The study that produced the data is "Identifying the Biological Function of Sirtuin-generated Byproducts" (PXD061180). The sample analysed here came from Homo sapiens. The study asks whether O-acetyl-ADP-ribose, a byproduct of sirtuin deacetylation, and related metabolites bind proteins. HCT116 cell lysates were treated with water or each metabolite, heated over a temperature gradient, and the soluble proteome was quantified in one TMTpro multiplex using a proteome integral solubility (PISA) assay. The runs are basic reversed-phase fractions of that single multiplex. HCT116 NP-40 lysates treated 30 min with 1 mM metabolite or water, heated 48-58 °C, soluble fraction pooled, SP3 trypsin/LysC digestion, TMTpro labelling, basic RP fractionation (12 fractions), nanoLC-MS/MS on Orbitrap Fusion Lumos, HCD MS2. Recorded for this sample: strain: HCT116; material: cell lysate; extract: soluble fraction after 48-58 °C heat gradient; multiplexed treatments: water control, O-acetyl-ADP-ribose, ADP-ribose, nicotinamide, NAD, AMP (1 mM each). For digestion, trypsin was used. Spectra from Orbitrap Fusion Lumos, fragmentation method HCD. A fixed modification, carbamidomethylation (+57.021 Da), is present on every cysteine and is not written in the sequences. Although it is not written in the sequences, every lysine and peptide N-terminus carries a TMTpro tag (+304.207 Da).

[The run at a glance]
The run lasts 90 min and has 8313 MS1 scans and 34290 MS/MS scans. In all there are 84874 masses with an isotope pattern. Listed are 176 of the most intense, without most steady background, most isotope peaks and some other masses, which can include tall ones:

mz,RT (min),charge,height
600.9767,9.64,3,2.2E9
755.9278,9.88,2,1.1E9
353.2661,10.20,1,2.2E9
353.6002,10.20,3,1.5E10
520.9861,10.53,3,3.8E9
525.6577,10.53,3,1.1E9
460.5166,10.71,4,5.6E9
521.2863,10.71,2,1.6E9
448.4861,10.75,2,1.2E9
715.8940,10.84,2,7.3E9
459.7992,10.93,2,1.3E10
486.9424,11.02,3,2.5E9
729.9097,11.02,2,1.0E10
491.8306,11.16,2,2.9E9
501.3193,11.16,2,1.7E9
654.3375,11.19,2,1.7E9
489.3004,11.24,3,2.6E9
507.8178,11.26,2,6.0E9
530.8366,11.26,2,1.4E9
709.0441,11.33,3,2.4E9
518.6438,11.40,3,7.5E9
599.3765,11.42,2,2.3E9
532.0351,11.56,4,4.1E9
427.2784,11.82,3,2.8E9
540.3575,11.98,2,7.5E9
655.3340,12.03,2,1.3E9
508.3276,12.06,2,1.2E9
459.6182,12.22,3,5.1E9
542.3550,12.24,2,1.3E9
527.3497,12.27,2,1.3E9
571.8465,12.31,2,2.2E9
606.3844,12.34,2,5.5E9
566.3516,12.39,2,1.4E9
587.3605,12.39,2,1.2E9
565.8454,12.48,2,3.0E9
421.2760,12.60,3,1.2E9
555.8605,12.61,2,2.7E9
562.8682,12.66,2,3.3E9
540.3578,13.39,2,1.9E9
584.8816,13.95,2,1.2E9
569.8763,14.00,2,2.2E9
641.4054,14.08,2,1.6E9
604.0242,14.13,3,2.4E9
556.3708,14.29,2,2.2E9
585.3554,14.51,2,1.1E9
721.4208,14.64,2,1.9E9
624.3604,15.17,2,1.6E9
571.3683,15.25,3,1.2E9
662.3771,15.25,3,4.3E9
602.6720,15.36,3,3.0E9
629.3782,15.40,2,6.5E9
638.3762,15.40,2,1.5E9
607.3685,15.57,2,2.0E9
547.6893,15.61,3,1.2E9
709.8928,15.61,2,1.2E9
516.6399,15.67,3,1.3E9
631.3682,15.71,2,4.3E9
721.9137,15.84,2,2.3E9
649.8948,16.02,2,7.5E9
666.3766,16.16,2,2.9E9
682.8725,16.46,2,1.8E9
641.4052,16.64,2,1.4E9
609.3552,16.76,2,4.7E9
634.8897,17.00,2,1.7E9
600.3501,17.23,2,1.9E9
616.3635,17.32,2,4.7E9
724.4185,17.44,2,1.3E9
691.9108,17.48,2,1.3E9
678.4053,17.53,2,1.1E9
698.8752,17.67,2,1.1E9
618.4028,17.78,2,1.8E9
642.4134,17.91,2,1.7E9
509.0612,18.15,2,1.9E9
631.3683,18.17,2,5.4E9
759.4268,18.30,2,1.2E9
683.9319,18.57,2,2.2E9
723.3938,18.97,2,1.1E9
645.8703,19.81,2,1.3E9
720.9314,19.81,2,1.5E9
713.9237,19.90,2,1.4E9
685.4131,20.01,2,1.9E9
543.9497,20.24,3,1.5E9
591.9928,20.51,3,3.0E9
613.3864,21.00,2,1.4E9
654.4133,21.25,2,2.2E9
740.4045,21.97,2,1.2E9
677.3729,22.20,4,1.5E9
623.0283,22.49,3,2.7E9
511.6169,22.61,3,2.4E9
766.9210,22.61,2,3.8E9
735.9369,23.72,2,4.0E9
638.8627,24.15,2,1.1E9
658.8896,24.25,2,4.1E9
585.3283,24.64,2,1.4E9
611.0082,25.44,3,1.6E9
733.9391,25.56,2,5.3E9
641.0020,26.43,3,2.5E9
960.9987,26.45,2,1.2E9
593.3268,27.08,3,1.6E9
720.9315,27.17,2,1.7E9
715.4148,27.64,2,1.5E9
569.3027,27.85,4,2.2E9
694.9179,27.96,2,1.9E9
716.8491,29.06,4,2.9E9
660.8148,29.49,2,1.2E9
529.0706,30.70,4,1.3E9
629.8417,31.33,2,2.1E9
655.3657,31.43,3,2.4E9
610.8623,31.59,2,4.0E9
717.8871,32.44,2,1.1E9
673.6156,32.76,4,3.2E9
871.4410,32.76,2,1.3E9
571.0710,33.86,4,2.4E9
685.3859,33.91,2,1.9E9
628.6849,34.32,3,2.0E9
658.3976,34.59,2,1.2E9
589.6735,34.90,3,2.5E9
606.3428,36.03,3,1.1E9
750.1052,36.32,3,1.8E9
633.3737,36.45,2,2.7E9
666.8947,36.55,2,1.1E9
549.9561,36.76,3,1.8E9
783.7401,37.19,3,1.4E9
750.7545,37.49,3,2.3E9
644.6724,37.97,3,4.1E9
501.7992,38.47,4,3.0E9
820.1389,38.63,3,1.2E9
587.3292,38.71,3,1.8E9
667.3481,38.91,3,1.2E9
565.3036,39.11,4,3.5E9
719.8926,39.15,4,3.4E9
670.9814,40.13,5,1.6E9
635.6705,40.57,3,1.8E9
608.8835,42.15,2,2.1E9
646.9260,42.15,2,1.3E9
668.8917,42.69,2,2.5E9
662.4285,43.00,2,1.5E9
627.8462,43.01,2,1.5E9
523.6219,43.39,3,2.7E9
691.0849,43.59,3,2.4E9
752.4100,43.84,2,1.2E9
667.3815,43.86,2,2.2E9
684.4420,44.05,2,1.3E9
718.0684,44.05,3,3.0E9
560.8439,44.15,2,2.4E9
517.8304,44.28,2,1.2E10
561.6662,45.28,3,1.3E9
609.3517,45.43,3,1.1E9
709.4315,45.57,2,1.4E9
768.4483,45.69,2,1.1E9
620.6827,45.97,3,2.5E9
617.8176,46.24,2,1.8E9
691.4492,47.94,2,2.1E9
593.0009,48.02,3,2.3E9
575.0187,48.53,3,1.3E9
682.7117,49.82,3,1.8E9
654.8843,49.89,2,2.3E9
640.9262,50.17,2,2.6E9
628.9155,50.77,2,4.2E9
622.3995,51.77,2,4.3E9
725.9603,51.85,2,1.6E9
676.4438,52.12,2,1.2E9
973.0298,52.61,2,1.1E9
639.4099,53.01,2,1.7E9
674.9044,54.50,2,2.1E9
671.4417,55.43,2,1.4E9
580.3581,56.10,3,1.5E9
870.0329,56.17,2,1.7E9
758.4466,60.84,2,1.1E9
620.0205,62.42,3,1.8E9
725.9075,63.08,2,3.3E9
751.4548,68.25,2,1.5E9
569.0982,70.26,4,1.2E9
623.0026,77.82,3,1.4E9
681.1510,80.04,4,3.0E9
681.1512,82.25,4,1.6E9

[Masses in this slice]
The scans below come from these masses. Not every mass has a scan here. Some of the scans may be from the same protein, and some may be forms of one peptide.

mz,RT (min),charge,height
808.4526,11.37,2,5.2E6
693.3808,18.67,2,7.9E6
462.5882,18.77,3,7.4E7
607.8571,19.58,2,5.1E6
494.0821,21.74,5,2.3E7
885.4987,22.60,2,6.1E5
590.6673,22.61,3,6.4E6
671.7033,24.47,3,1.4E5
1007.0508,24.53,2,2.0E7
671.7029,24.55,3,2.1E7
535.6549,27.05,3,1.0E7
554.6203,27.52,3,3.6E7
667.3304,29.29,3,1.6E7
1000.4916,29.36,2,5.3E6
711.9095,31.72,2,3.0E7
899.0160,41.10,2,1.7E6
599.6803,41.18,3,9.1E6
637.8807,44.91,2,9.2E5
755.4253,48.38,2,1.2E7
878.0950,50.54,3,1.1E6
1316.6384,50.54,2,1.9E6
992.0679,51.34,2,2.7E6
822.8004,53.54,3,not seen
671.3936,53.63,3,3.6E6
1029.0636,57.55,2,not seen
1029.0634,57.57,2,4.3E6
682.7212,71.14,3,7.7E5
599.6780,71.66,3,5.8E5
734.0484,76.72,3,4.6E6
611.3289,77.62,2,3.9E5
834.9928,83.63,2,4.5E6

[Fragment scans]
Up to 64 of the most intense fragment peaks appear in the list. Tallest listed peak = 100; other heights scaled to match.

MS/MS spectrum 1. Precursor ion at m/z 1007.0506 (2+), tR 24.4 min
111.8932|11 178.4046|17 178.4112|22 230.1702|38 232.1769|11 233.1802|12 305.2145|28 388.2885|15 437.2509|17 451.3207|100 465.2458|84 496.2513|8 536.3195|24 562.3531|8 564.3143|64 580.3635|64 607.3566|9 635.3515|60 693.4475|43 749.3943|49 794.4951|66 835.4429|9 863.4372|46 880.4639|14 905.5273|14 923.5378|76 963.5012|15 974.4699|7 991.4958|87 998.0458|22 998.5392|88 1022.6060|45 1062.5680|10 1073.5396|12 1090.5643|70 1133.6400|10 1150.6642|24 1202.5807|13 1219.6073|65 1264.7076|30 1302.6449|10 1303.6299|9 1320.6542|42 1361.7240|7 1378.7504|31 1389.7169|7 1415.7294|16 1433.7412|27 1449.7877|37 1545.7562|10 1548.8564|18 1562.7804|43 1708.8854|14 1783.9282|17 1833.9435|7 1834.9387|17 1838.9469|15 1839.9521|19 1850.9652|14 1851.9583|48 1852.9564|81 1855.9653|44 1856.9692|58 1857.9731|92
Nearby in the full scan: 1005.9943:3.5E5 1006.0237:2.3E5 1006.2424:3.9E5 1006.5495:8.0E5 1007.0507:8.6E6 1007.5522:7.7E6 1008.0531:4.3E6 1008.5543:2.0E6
Ranked matches:
  CVANNQVETLEK [99%]
Annotated peaks: y1 (451.32) | parent-NH3(2+) (998.54) | b6 (991.50) | b1 (465.25) | y5 (923.54) | b7 (1090.56) | y4 (794.50) | b8 (1219.61) | y2 (580.36) | b2 (564.31) | b3 (635.35) | b4 (749.39) | b5 (863.44) | y6 (1022.61) | b11 (1562.78) | y3 (693.45) | b9 (1320.65) | y10 (1449.79) | y9 (1378.75) | y8 (1264.71) | intact tag (305.21) | b10 (1433.74) | y7 (1150.66) | a2 (536.32) | parent-H2O(2+) (998.05) | y11 (1548.86) | a1 (437.25) | b10-H2O (1415.73) | a6 (963.50) | y5-H2O (905.53) | b8-NH3 (1202.58) | b7-NH3 (1073.54) | b9-H2O (1302.64) | a7 (1062.57) | b11-NH3 (1545.76) | y7-NH3 (1133.64) | b9-NH3 (1303.63) | a5 (835.44) | a3 (607.36) | y2-H2O (562.35) | b6-NH3 (974.47) | y9-NH3 (1361.72)

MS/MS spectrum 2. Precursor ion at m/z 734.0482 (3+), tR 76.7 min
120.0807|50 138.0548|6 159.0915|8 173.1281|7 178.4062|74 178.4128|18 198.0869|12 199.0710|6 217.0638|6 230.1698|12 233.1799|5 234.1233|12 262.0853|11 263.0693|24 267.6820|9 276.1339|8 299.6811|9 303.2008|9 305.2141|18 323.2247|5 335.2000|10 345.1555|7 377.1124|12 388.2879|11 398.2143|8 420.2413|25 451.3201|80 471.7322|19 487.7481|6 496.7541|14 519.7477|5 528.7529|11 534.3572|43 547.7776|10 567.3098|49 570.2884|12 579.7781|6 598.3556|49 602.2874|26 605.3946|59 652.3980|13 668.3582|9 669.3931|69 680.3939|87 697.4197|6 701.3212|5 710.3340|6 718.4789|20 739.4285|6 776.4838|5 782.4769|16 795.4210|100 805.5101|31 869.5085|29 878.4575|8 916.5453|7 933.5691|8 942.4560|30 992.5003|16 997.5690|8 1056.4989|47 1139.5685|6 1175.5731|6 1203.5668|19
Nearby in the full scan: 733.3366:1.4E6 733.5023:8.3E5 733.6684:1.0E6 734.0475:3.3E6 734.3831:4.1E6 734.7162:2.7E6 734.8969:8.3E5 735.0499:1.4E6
Ranked matches:
  DFLDM(ox)NFQSLAM(ox)K [99%]
Annotated peaks: b4 (795.42) | b3 (680.39) | y1 (451.32) | y3 (669.39) | y3-CH4SO (605.39) | imm. F (120.08) | y2 (598.36) | b2 (567.31) | b6 (1056.50) | y2-CH4SO (534.36) | y5-CH4SO (805.51) | b5 (942.46) | y5 (869.51) | b1 (420.24) | int. DM(ox) (263.07) | y4-CH4SO (718.48) | b7 (1203.57) | intact tag (305.21) | y4 (782.48) | b6-CH4SO (992.50) | a3 (652.40) | int. DM(ox)N (377.11) | int. M(ox)N (262.09) | y3(2+) (335.20) | y2(2+) (299.68) | y3-CH4SO(2+) (303.20) | y2-CH4SO(2+) (267.68) | int. FQ (276.13) | b5-CH4SO (878.46) | y6-CH4SO (933.57) | y6 (997.57) | a7 (1175.57) | b7-CH4SO (1139.57)

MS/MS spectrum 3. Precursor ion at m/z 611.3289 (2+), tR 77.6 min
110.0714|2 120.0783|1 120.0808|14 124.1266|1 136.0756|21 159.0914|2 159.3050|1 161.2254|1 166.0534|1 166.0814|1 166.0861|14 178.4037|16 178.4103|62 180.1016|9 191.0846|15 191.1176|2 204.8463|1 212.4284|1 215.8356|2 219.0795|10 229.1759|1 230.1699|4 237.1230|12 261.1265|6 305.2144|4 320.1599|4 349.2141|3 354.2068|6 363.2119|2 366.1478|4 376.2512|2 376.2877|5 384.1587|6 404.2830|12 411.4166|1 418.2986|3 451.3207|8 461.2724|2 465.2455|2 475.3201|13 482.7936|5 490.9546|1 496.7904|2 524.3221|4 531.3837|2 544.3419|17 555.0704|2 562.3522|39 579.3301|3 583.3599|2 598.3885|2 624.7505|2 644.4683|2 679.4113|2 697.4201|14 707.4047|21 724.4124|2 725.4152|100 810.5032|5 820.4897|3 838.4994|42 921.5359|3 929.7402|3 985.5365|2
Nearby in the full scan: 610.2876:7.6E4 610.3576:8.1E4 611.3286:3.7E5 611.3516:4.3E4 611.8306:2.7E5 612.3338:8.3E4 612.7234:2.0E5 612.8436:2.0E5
Ranked matches:
  VASYIM(ox)AF [99%]
Annotated peaks: b4 (725.42) | b5 (838.50) | b3 (562.35) | b4-H2O (707.40) | imm. Y (136.08) | b3-H2O (544.34) | int. M(ox)A-CO (191.08) | y1 (166.09) | a4 (697.42) | imm. F (120.08) | b2 (475.32) | b1 (404.28) | y2 (237.12) | int. M(ox)A (219.08) | y3 (384.16) | int. IM(ox) (261.13) | a1 (376.29) | a5 (810.50) | y3-H2O (366.15) | y3-CH4SO (320.16) | intact tag (305.21) | b6-CH4SO (921.54) | parent-CH4SO(2+) (579.33) | b5-H2O (820.49) | b6 (985.54)

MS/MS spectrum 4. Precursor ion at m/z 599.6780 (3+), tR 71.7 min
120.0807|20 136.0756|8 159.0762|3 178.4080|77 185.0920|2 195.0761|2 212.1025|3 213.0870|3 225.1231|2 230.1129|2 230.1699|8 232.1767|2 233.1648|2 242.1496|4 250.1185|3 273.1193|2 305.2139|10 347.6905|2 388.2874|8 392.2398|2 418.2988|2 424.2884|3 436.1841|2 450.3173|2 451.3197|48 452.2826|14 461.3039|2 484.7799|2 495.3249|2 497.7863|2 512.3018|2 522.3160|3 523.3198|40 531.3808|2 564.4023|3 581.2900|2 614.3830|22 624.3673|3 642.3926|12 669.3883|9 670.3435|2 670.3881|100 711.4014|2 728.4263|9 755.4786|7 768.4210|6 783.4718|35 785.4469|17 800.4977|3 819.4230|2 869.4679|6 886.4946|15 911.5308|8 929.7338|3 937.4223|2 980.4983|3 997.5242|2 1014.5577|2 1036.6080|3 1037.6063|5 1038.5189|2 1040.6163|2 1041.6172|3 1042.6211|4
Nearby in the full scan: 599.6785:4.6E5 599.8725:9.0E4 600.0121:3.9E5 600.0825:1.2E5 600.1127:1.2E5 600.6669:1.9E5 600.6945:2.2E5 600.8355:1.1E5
Ranked matches:
  FAFLQTGNYK [99%]
Annotated peaks: b3 (670.39) | y1 (451.32) | b2 (523.32) | b4 (783.47) | y2 (614.38) | imm. F (120.08) | y4 (785.45) | y5 (886.49) | b1 (452.28) | a3 (642.39) | intact tag (305.21) | y3 (728.43) | b5 (911.53) | imm. Y (136.08) | a4 (755.48) | y4-NH3 (768.42) | y5-NH3 (869.47) | int. LQ (242.15) | int. TG (159.08) | a1 (424.29) | int. QT-H2O (212.10) | int. TGN (273.12) | a2 (495.32) | y3-NH3 (711.40) | y6 (1014.56) | y6-NH3 (997.52) | int. QT (230.11) | int. TGNY (436.18)

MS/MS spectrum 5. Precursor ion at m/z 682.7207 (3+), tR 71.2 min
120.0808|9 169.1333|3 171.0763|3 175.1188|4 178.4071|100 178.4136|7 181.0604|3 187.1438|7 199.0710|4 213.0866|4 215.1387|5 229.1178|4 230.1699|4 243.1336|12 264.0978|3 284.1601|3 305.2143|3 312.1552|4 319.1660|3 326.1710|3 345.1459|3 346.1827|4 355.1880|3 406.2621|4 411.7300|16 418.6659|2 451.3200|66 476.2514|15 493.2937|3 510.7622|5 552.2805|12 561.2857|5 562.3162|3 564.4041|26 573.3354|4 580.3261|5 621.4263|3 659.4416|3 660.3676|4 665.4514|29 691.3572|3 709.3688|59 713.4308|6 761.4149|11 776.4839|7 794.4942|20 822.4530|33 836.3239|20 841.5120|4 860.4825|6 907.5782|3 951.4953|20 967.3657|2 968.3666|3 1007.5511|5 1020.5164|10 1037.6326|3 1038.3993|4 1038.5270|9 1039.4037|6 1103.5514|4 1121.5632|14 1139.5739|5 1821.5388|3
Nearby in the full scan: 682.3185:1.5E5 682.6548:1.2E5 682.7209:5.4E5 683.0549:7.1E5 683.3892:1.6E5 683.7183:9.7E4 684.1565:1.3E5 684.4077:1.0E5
Ranked matches:
  TSSELESTLETLK [99%]
Annotated peaks: y1 (451.32) | b4 (709.37) | b5 (822.45) | y3 (665.45) | y2 (564.40) | b6 (951.50) | y4 (794.49) | b8-H2O (1121.56) | int. EL (243.13) | b7-H2O (1020.52) | b7 (1038.53) | y4-H2O (776.48) | int. TL-CO (187.14) | b3 (580.33) | int. TL (215.14) | b8 (1139.57) | b1 (406.26) | intact tag (305.21) | y5 (907.58) | b2 (493.29) | b4-H2O (691.36) | b3-H2O (562.32)

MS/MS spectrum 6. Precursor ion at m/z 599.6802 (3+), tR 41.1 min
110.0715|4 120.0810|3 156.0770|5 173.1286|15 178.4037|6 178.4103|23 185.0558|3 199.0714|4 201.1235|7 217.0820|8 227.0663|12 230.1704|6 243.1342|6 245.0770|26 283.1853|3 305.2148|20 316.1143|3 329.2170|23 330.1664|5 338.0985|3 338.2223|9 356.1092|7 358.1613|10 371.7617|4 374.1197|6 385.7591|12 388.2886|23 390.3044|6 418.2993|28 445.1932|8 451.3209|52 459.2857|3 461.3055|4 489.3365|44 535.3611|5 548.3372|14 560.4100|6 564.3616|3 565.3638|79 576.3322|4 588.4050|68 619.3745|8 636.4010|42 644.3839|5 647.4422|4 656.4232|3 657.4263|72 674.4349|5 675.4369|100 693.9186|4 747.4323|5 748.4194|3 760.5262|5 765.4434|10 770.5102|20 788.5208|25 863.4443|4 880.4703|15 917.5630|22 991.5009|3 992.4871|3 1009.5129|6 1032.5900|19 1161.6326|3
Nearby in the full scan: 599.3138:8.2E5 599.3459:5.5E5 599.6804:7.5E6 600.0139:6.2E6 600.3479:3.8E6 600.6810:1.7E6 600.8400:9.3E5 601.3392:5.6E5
Ranked matches:
  IAVSIEDEANK [99%]
Annotated peaks: b4 (675.44) | y2 (565.36) | b4-H2O (657.43) | b3 (588.41) | y1 (451.32) | b2 (489.34) | y3 (636.40) | b1 (418.30) | int. ED (245.08) | b5 (788.52) | b6 (917.56) | intact tag (305.21) | b5-H2O (770.51) | b7 (1032.59) | y5 (880.47) | int. SI-CO (173.13) | y2-NH3 (548.34) | int. ED-H2O (227.07) | y4 (765.44) | int. IED (358.16) | y3-NH3 (619.37) | int. ED-CO (217.08) | int. SIED (445.19) | int. SI (201.12) | int. EDE-H2O (356.11) | y6 (1009.51) | int. IE (243.13) | a3 (560.41) | a1 (390.30) | int. EDE (374.12) | int. SIE (330.17) | y4-H2O (747.43) | a5 (760.53) | y5-NH3 (863.44) | a4 (647.44) | int. DEA (316.11) | b8 (1161.63) | y6-NH3 (992.49) | y4-NH3 (748.42) | y2(2+) (283.19) | y6-H2O (991.50)

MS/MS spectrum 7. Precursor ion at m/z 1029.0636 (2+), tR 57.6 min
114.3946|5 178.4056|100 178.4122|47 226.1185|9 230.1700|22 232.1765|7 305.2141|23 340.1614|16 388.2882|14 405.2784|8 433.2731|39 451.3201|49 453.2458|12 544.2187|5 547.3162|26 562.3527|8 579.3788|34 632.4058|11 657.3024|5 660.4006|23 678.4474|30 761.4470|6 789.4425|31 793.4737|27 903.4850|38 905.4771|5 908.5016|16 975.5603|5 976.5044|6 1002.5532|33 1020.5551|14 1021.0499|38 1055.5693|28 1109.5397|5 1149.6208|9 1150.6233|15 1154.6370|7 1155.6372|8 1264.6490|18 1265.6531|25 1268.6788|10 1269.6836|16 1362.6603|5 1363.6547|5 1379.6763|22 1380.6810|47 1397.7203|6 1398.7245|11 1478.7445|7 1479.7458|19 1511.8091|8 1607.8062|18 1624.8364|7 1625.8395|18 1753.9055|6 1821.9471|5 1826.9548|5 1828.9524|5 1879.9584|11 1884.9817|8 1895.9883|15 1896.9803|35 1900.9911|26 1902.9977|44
Ranked matches:
  QNLENVFDDVQK [99%]
Annotated peaks: y1 (451.32) | b1 (433.27) | b5 (903.49) | y2 (579.38) | b6 (1002.55) | b4 (789.44) | y3 (678.45) | y6 (1055.57) | y4 (793.47) | b2 (547.32) | b8 M+1 (1265.65) | b3 (660.40) | intact tag (305.21) | b9 (1379.68) | b8 (1264.65) | y5 (908.50) | parent-NH3(2+) (1020.56) | a3 (632.41) | y8 (1268.68) | b7 (1149.62) | a1 (405.28) | y7 M+1 (1155.64) | y2-NH3 (562.35) | b10 (1478.74) | y7 (1154.64) | y11 (1624.84) | y9 (1397.72) | a4 (761.45) | b9-NH3 M+1 (1363.65) | b9-NH3 (1362.66)

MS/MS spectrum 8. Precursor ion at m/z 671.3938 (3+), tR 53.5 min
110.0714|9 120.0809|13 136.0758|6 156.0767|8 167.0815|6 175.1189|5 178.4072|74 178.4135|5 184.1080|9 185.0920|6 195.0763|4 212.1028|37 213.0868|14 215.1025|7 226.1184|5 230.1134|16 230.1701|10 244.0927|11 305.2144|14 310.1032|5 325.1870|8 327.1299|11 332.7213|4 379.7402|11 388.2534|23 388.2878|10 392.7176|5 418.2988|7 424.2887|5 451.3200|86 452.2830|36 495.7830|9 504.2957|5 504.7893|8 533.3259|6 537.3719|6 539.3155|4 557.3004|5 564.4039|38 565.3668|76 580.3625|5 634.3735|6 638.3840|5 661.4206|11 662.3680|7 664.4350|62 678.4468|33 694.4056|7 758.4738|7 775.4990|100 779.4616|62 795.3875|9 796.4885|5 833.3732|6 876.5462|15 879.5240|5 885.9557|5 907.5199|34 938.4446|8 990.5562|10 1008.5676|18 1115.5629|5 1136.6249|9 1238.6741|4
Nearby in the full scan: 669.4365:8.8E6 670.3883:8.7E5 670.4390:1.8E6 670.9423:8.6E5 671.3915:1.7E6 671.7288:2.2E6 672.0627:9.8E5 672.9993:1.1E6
Ranked matches:
  FIVDQTQTPNLK [99%]
Annotated peaks: y4 (775.50) | y1 (451.32) | b2 (565.37) | b4 (779.46) | b3 (664.44) | y2 (564.40) | int. PN (212.10) | b1 (452.28) | b5 (907.52) | y3 (678.45) | y4(2+) (388.25) | b6 (1008.57) | int. QT (230.11) | y5 (876.55) | intact tag (305.21) | imm. F (120.08) | int. DQ (244.09) | y4-NH3(2+) (379.74) | y3-NH3 (661.42) | b6-H2O (990.56) | b7 (1136.62) | int. PN-CO (184.11) | int. PNL (325.19) | y4-NH3 (758.47) | int. VD (215.10) | a2 (537.37) | a1 (424.29) | a5 (879.52)

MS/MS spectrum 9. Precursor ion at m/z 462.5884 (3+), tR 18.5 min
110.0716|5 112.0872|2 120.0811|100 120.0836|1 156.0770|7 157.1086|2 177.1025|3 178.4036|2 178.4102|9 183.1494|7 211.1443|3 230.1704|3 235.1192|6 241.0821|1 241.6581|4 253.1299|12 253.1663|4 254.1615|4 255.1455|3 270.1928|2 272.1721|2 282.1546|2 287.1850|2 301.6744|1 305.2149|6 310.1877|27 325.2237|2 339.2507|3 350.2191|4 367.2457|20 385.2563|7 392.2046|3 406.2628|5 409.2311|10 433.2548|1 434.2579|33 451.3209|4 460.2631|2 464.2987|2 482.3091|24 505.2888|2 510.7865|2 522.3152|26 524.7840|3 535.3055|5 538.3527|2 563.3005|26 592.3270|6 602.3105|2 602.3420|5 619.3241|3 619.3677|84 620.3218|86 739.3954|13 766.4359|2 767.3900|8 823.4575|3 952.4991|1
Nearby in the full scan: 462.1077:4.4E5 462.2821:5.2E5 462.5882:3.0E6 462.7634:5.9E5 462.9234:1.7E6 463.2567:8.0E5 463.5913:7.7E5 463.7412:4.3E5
Ranked matches:
  EEGFPIRPH [99%]
Annotated peaks: imm. F (120.08) | b3 (620.32) | y5 (619.37) | b1 (434.26) | y5(2+) (310.19) | y4 (522.32) | b2 (563.30) | int. PIR (367.25) | a4 (739.40) | y2 (253.13) | y3 (409.23) | b4 (767.39) | int. PI-CO (183.15) | y1 (156.08) | a3 (592.33) | y2-H2O (235.12) | intact tag (305.21) | imm. H (110.07) | a1 (406.26) | y5-NH3 (602.34) | a2 (535.31) | int. RP (254.16) | y3-NH3 (392.20) | y7 (823.46) | int. PI (211.14) | b3-H2O (602.31) | int. IR (270.19) | y6 (766.44) | int. PIRP (464.30) | y4-NH3 (505.29) | imm. R-NH3 (112.09) | y5-NH3(2+) (301.67) | y8 (952.50)

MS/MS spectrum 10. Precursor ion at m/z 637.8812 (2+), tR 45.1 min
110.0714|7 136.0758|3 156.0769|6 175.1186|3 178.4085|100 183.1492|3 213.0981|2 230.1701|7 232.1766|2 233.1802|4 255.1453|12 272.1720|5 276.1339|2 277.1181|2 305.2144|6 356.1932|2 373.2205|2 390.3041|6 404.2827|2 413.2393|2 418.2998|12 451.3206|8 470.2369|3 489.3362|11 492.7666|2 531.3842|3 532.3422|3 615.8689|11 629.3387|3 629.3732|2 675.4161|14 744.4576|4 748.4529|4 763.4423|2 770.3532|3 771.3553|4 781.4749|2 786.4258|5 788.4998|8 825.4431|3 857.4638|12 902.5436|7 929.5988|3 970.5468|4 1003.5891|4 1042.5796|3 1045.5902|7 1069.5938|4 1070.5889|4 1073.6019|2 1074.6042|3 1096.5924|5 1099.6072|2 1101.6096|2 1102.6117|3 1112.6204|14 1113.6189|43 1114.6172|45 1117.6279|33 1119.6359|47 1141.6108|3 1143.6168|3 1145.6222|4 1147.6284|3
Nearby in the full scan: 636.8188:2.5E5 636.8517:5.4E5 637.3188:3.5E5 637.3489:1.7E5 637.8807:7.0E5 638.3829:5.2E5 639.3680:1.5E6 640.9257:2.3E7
Ranked matches: not identified

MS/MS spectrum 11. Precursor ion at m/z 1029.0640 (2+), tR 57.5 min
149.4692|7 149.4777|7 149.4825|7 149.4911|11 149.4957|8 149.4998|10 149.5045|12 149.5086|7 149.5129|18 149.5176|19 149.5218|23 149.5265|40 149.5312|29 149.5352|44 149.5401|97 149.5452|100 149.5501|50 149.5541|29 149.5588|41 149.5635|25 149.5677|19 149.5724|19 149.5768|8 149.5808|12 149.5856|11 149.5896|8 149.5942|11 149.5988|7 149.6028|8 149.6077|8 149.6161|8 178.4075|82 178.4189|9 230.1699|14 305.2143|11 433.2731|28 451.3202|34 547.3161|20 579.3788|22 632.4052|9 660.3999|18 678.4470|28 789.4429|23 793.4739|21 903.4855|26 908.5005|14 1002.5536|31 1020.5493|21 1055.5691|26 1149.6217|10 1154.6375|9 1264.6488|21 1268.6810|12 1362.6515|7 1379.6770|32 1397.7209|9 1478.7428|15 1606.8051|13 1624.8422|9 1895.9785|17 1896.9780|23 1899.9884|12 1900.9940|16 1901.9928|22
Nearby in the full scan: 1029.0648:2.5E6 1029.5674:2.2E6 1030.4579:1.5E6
Same precursor as scan 7 and at about the same time. Recurring here: scan 7's y3, y4, y5, y6, y7, y8, y9 and y11.
Ranked matches:
  QNLENVFDDVQK [99%]
Annotated peaks: y1 (451.32) | b9 (1379.68) | b6 (1002.55) | y3 (678.45) | b1 (433.27) | b5 (903.49) | y6 (1055.57) | b4 (789.44) | y2 (579.38) | b8 (1264.65) | parent-NH3(2+) (1020.55) | y4 (793.47) | b2 (547.32) | b3 (660.40) | b10 (1478.74) | y5 (908.50) | b11 (1606.81) | y8 (1268.68) | intact tag (305.21) | b7 (1149.62) | y11 (1624.84) | y7 (1154.64) | y9 (1397.72) | a3 (632.41) | b9-NH3 (1362.65)

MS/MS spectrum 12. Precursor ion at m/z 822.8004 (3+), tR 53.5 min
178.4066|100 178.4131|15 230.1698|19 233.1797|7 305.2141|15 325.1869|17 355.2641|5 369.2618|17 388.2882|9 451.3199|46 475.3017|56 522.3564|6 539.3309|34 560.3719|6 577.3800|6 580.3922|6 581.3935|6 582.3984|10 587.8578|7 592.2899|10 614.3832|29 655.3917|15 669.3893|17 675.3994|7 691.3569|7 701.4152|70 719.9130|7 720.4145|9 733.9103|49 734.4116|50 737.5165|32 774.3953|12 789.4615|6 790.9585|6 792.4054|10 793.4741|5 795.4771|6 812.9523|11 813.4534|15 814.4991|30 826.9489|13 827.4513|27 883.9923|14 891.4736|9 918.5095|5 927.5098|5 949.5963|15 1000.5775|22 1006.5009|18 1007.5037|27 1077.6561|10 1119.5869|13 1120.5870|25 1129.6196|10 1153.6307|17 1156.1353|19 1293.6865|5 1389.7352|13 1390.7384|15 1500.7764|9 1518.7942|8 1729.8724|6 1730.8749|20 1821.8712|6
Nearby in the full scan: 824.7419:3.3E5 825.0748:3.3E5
Ranked matches:
  KPDQPYEWLSYK [99%]
Annotated peaks: y3 (701.42) | b3(2+) (475.30) | b7(2+) M+1 (734.41) | b7(2+) (733.91) | y1 (451.32) | b4(2+) (539.33) | b1 (737.52) | y4 (814.50) | y2 (614.38) | y5 (1000.58) | b1(2+) (369.26) | b6(2+) (669.39) | b3 (949.60) | y8 M+1 (1390.74) | intact tag (305.21) | b8(2+) (826.95) | y8 (1389.74) | y6 (1129.62) | b4 (1077.66) | y9-NH3 (1500.78) | b5(2+) (587.86) | y11 (1729.87)

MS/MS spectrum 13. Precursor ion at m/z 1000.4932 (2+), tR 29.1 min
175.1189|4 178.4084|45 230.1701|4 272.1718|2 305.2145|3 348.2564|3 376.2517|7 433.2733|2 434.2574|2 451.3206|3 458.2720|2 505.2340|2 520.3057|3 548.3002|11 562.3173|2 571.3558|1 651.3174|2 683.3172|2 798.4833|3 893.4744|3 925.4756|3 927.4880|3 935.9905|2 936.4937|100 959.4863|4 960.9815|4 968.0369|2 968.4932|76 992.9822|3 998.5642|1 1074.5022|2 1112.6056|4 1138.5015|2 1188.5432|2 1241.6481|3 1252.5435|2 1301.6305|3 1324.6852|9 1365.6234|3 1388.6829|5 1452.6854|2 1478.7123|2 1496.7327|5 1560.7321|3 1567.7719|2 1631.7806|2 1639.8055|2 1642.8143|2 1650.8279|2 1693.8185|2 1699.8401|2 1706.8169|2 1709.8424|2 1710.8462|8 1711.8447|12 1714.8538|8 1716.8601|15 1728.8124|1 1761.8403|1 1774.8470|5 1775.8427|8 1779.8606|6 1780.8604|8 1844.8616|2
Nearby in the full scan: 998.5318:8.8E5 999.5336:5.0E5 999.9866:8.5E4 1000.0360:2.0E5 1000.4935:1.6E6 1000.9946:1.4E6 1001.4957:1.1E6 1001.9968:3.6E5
Ranked matches:
  AGDM(ox)ENAENILTVM(ox)R [90%]
Annotated peaks: parent-CH4SO(2+) (968.49) | b3 (548.30) | b1 (376.25) | y12-CH4SO (1388.68) | y1 (175.12) | y10-CH4SO (1112.61) | y7-CH4SO (798.48) | a1 (348.26) | y14-CH4SO (1560.73) | intact tag (305.21) | a3 (520.31) | b10 (1365.62) | y11-CH4SO (1241.65) | b10-CH4SO (1301.63) | b8-CH4SO (1074.50) | b8 (1138.50) | b9 (1252.54) | b2 (433.27) | y4-CH4SO (458.27) | b9-CH4SO (1188.54) | b11 (1478.71) | y12 (1452.69) | y5-CH4SO (571.36) | y9-CH4SO (998.56)

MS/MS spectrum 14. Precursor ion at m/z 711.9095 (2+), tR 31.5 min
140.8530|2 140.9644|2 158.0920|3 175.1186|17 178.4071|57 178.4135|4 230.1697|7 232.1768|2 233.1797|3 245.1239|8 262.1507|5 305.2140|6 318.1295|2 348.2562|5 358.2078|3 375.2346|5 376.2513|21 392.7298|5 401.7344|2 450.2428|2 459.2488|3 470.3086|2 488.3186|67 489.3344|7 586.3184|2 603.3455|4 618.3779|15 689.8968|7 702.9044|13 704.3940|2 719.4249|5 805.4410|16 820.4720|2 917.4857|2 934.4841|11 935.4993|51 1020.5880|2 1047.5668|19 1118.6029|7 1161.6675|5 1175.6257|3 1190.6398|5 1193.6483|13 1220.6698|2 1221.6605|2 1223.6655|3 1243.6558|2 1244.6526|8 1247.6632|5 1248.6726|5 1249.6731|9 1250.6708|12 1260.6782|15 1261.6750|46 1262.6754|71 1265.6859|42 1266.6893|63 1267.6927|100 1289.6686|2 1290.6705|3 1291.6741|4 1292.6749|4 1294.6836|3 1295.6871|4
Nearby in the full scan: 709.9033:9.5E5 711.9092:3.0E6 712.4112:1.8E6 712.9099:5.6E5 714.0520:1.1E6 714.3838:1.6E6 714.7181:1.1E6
Ranked matches:
  AIETTDIISR [99%]
Annotated peaks: y4 (488.32) | b6 (935.50) | b1 (376.25) | y9 (1047.57) | y1 (175.12) | y7 (805.44) | b3 (618.38) | parent-H2O(2+) (702.90) | y8 (934.48) | y2-NH3 (245.12) | b2 (489.33) | intact tag (305.21) | b8 (1161.67) | a1 (348.26) | y3 (375.23) | b4 (719.42) | y2 (262.15) | y5 (603.35) | y3-NH3 (358.21) | y1-NH3 (158.09) | b6-H2O (917.49) | y6 (704.39) | y5-NH3 (586.32) | b5 (820.47) | y4-H2O (470.31) | int. TTD (318.13)

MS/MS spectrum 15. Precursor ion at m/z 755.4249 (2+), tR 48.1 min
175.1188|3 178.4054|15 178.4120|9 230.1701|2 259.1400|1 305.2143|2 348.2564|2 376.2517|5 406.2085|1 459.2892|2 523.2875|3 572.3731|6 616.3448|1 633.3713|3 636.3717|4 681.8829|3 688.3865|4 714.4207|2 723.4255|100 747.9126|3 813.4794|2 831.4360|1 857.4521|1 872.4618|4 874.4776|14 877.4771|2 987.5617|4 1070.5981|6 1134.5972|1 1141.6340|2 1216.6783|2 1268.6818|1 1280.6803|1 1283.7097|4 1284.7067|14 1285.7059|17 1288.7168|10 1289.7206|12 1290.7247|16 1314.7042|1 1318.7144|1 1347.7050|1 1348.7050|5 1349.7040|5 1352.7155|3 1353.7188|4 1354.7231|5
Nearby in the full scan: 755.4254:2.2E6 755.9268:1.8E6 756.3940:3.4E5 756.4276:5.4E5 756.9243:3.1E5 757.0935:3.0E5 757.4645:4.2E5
Ranked matches:
  AM(ox)LPGSPLFTR [99%]
Annotated peaks: parent-CH4SO(2+) (723.43) | y8 (874.48) | y10-CH4SO (1070.60) | b3-CH4SO (572.37) | b1 (376.25) | b3 (636.37) | y9 (987.56) | y1 (175.12) | b2 (523.29) | y5 (633.37) | b9-H2O (1216.68) | b2-CH4SO (459.29) | b6 (877.48) | intact tag (305.21) | b6-CH4SO (813.48) | a1 (348.26) | y10 (1134.60) | y2-NH3 (259.14) | y3-NH3 (406.21) | y5-NH3 (616.34) | y8-NH3 (857.45)

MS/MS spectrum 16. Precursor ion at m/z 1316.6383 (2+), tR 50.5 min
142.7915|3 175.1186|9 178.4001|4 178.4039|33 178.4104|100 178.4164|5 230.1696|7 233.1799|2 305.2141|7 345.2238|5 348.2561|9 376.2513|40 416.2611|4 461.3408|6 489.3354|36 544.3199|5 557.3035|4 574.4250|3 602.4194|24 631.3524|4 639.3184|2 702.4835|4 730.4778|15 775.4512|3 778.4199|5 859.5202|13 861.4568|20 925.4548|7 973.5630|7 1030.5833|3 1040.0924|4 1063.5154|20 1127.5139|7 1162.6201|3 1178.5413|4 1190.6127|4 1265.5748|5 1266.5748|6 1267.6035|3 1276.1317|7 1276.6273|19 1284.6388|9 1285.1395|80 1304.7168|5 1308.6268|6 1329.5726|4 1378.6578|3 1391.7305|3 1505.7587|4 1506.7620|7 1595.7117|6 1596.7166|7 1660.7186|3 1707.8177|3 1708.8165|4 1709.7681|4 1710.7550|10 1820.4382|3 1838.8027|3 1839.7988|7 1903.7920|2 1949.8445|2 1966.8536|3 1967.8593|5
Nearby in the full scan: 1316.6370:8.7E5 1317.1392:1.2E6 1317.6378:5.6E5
Ranked matches:
  AILQENGCLSDSDM(ox)FSQAGLR [99%]
Annotated peaks: b1 (376.25) | b2 (489.34) | b3 (602.42) | y8-CH4SO (861.46) | y10-CH4SO (1063.52) | b4 (730.48) | b5 (859.52) | y1 (175.12) | a1 (348.26) | parent-CH4SO(2+) (1284.64) | y8 (925.45) | y10 (1127.51) | intact tag (305.21) | y15-CH4SO M+1 (1596.72) | b11 M+1 (1506.76) | b6 (973.56) | y15-CH4SO (1595.71) | a2 (461.34) | y12-CH4SO M+1 (1266.57) | y7 (778.42) | y18-CH4SO M+1 (1967.86) | y5 (544.32) | y12-CH4SO (1265.57) | y3 (345.22) | y6 (631.35) | b8 (1190.61) | b13 M+1 (1708.82) | y4 (416.26) | b11 (1505.76) | y11-CH4SO (1178.54) | a4 (702.48) | y12 (1329.57) | y13-CH4SO (1378.66) | b7 (1030.58) | y17-CH4SO (1838.80) | a3 (574.43) | b13 (1707.82) | y18-CH4SO (1966.85) | a8 (1162.62)

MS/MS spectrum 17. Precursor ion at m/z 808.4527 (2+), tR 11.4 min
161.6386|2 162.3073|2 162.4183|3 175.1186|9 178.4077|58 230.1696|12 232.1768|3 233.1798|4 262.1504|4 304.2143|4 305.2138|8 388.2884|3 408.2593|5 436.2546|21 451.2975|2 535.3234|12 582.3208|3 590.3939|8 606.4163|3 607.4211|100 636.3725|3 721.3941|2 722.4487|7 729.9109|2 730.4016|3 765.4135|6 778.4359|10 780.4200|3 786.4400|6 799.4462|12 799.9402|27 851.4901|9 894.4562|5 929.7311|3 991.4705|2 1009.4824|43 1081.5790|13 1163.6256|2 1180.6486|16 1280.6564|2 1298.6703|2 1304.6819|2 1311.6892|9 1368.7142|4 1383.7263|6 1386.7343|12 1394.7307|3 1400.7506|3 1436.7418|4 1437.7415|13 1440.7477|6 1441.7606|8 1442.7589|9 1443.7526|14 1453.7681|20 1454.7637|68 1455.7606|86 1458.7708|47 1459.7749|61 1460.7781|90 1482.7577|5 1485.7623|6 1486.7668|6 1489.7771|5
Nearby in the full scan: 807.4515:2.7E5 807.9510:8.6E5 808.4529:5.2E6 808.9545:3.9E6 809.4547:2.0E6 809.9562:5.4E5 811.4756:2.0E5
Ranked matches:
  M(ox)LAEEDKR [99%]
Annotated peaks: y2 (607.42) | b6 (1009.48) | parent-NH3(2+) (799.94) | parent-H2O(2+) (799.45) | y4 (851.49) | y1 (175.12) | y2-NH3 (590.39) | intact tag (305.21) | y3 (722.45) | b4 (765.41) | b5 (894.46) | b3 (636.37) | b7(2+) (721.39) | b6-H2O (991.47)

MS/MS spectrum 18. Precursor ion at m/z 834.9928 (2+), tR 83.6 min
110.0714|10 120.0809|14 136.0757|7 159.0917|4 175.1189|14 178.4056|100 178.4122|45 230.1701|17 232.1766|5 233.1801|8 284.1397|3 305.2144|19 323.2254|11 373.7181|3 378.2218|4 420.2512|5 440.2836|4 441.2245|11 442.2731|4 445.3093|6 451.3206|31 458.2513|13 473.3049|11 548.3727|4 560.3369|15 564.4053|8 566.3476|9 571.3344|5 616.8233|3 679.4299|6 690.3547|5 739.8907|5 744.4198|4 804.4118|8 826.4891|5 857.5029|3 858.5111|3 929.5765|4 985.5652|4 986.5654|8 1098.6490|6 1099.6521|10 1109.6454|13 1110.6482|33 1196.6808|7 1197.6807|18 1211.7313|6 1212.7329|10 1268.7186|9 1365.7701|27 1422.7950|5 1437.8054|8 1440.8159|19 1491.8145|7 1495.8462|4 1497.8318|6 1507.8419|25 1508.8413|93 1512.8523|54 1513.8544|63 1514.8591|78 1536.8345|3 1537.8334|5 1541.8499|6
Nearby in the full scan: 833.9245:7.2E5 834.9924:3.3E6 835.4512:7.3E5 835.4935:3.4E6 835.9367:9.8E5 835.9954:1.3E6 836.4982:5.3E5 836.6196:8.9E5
Ranked matches:
  PASPSLQLLPWR [90%]
Annotated peaks: intact tag (305.21) | b3 (560.34) | y1 (175.12) | y3 (458.25) | y9 (1109.65) | y3-NH3 (441.22) | b2 (473.30) | y10 (1196.68) | a2 (445.31) | b8 (1098.65) | b9 (1211.73) | y4 (571.33) | b5 (744.42) | b7 (985.57) | imm. W (159.09) | b6 M+1 (858.51) | b6 (857.50)

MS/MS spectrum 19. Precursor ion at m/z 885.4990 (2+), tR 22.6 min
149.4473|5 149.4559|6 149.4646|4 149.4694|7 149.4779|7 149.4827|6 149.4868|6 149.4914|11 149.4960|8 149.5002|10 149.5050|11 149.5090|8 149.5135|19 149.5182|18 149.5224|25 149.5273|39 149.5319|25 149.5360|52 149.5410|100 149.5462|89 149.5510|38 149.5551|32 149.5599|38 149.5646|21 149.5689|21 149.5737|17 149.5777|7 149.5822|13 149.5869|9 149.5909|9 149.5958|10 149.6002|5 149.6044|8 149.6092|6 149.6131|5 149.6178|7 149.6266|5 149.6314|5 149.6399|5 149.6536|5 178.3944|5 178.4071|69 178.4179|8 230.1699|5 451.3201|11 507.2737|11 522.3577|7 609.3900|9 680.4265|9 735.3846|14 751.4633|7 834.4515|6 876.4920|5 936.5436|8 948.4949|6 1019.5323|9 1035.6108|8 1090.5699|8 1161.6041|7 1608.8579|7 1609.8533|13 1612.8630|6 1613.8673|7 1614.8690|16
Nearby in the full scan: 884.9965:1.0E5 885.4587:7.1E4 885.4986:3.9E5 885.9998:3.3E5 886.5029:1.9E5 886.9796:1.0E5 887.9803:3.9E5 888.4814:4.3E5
Ranked matches:
  SDIDVNAAASAK [90%]
Annotated peaks: b4 (735.38) | b2 (507.27) | y1 (451.32) | y3 (609.39) | b7 (1019.53) | y4 (680.43) | y7 (936.54) | b8 (1090.57) | y8 (1035.61) | b9 (1161.60) | y2 (522.36) | y5 (751.46) | b6 (948.49) | b5 (834.45) | parent-H2O(2+) (876.49)

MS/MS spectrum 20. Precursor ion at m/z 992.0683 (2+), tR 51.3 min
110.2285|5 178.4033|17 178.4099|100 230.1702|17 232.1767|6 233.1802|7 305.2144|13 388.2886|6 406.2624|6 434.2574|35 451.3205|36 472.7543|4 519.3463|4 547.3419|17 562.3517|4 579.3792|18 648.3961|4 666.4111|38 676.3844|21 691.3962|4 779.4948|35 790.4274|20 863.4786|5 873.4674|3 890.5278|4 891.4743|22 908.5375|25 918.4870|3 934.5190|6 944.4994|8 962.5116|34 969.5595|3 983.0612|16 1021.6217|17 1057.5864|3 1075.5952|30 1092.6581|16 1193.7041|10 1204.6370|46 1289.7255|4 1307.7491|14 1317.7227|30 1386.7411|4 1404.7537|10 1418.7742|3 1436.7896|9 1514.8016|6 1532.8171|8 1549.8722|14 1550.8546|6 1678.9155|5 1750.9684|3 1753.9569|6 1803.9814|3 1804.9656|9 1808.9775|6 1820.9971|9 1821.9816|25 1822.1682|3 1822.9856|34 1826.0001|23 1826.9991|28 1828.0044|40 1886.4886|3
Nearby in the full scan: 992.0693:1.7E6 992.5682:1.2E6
Ranked matches:
  ELENTALELSQK [99%]
Annotated peaks: b8 (1204.64) | y3 (666.41) | y1 (451.32) | y4 (779.49) | b1 (434.26) | b6 (962.51) | b7 (1075.60) | b9 (1317.72) | y5 (908.54) | b5 (891.47) | b3 (676.38) | b4 (790.43) | y2 (579.38) | y6 (1021.62) | b2 (547.34) | y7 (1092.66) | parent-H2O(2+) (983.06) | y9 (1307.75) | y11 (1549.87) | intact tag (305.21) | y8 (1193.70) | b10 (1404.75) | y10 (1436.79) | b6-H2O (944.50) | b11 (1532.82) | b11-H2O (1514.80) | a1 (406.26) | a6 (934.52) | a5 (863.48) | y3-H2O (648.40) | b10-H2O (1386.74) | a2 (519.35) | y2-NH3 (562.35) | y5-H2O (890.53) | a9 (1289.73) | b7-H2O (1057.59) | b5-H2O (873.47) | y10-H2O (1418.77)

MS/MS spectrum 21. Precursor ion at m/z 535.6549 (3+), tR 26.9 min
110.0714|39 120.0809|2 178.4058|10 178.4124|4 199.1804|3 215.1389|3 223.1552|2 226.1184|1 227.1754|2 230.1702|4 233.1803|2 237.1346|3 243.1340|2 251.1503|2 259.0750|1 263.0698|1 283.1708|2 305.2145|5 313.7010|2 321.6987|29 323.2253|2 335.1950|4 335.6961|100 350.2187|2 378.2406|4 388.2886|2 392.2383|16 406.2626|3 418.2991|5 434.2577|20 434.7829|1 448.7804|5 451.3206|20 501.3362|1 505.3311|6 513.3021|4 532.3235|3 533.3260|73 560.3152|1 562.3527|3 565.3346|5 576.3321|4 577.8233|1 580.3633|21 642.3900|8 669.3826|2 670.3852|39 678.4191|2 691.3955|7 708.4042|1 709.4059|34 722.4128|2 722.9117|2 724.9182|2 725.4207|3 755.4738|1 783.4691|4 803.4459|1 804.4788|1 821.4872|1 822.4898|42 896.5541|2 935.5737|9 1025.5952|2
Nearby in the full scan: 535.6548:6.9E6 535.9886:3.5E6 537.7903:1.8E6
Ranked matches:
  EVHILEEK [99%]
Annotated peaks: b3(2+) (335.70) | b2 (533.33) | y4 (822.49) | imm. H (110.07) | b3 (670.39) | y3 (709.41) | y2 (580.36) | b1 (434.26) | y1 (451.32) | b4(2+) (392.24) | y5 (935.57) | a3 (642.39) | y3-H2O (691.40) | a2 (505.33) | intact tag (305.21) | b5(2+) (448.78) | b6(2+) (513.30) | b4 (783.47) | int. IL-CO (199.18) | y2-H2O (562.35) | a1 (406.26) | int. LE-CO (215.14) | int. VH (237.13) | int. LE (243.13) | int. IL (227.18) | int. HI-CO (223.16) | int. VHI (350.22) | b5 (896.55) | b6 (1025.60) | int. HI (251.15) | b7(2+) (577.82) | y4-H2O (804.48) | a4 (755.47)

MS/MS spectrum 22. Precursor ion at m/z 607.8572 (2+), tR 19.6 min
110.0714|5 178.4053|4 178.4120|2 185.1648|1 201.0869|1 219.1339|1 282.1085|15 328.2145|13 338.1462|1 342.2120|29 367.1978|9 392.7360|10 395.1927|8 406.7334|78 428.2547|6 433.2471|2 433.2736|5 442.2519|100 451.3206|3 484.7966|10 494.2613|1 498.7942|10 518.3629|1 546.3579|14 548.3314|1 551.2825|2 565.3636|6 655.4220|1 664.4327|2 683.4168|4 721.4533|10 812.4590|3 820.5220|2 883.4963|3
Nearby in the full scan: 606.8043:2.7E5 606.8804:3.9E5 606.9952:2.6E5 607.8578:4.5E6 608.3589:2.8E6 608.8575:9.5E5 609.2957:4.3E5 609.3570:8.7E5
Ranked matches:
  QLHEAIVT [99%]
Annotated peaks: b5(2+) (442.25) | b4(2+) (406.73) | b2 (546.36) | b6(2+) (498.79) | b1 (433.27) | imm. H (110.07) | b3 (683.42) | b5 (883.50) | b4 (812.46) | b5-H2O(2+) (433.25) | a3 (655.42) | a2 (518.36) | y2 (219.13) | b7(2+) (548.33) | int. HEA (338.15) | int. EA (201.09)

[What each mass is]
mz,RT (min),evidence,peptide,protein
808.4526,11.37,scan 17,M(ox)LAEEDKR,GOLGA4
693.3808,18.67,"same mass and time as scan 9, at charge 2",EEGFPIRPH,LRPPRC
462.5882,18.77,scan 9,EEGFPIRPH,LRPPRC
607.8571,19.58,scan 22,QLHEAIVT,LRPPRC
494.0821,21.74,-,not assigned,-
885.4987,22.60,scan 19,SDIDVNAAASAK,CLASP1
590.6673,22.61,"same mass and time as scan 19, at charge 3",SDIDVNAAASAK,CLASP1
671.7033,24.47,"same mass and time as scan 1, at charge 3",CVANNQVETLEK,LRPPRC
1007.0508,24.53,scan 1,CVANNQVETLEK,LRPPRC
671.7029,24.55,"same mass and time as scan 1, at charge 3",CVANNQVETLEK,LRPPRC
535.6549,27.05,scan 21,EVHILEEK,GOLGA4
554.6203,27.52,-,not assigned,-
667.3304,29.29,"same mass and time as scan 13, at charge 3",AGDM(ox)ENAENILTVM(ox)R,LRPPRC
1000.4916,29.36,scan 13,AGDM(ox)ENAENILTVM(ox)R,LRPPRC
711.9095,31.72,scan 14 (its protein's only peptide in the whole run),AIETTDIISR,PGAM5 (rests on one peptide)
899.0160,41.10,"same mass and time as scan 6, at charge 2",IAVSIEDEANK,FAM120A
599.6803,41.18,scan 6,IAVSIEDEANK,FAM120A
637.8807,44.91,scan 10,not assigned,-
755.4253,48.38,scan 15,AM(ox)LPGSPLFTR,PPP1R13L
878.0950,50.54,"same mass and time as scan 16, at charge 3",AILQENGCLSDSDM(ox)FSQAGLR,LRPPRC
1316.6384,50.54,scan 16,AILQENGCLSDSDM(ox)FSQAGLR,LRPPRC
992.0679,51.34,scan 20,ELENTALELSQK,GOLGA4
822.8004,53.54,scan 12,KPDQPYEWLSYK,ACSL1
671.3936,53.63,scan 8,FIVDQTQTPNLK,CLASP1
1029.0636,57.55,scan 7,QNLENVFDDVQK,GOLGA4
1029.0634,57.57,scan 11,QNLENVFDDVQK,GOLGA4
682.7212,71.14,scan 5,TSSELESTLETLK,LRPPRC
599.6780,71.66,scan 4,FAFLQTGNYK,LRPPRC
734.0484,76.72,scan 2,DFLDM(ox)NFQSLAM(ox)K,PPP1R13L
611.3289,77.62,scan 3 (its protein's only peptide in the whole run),VASYIM(ox)AF,CANT1 (rests on one peptide)
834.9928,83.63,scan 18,PASPSLQLLPWR,PPP1R13L

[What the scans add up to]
- Scans 1, 4, 5, 9, 13, 16 and 22: 7 peptides of Leucine-rich PPR motif-containing protein, mitochondrial (LRPPRC, P42704). These scans cover residues 245-259, 432-440, 493-513, 660-672, 807-814, 896-905 and 930-941 of its 1394 residues.
- Scans 2, 15 and 18: 3 peptides of RelA-associated inhibitor (PPP1R13L, Q8WUF5). These scans cover residues 11-23, 278-289 and 390-400 of its 828 residues.
- Scans 7, 11, 17, 20 and 21: 4 peptides of Golgin subfamily A member 4 (GOLGA4, Q13439). These scans cover residues 984-995, 1162-1169, 1687-1694 and 1829-1840 of its 2230 residues.
- Scans 8 and 19: 2 peptides of CLIP-associating protein 1 (CLASP1, Q7Z460). These scans cover residues 600-611 and 982-993 of its 1538 residues.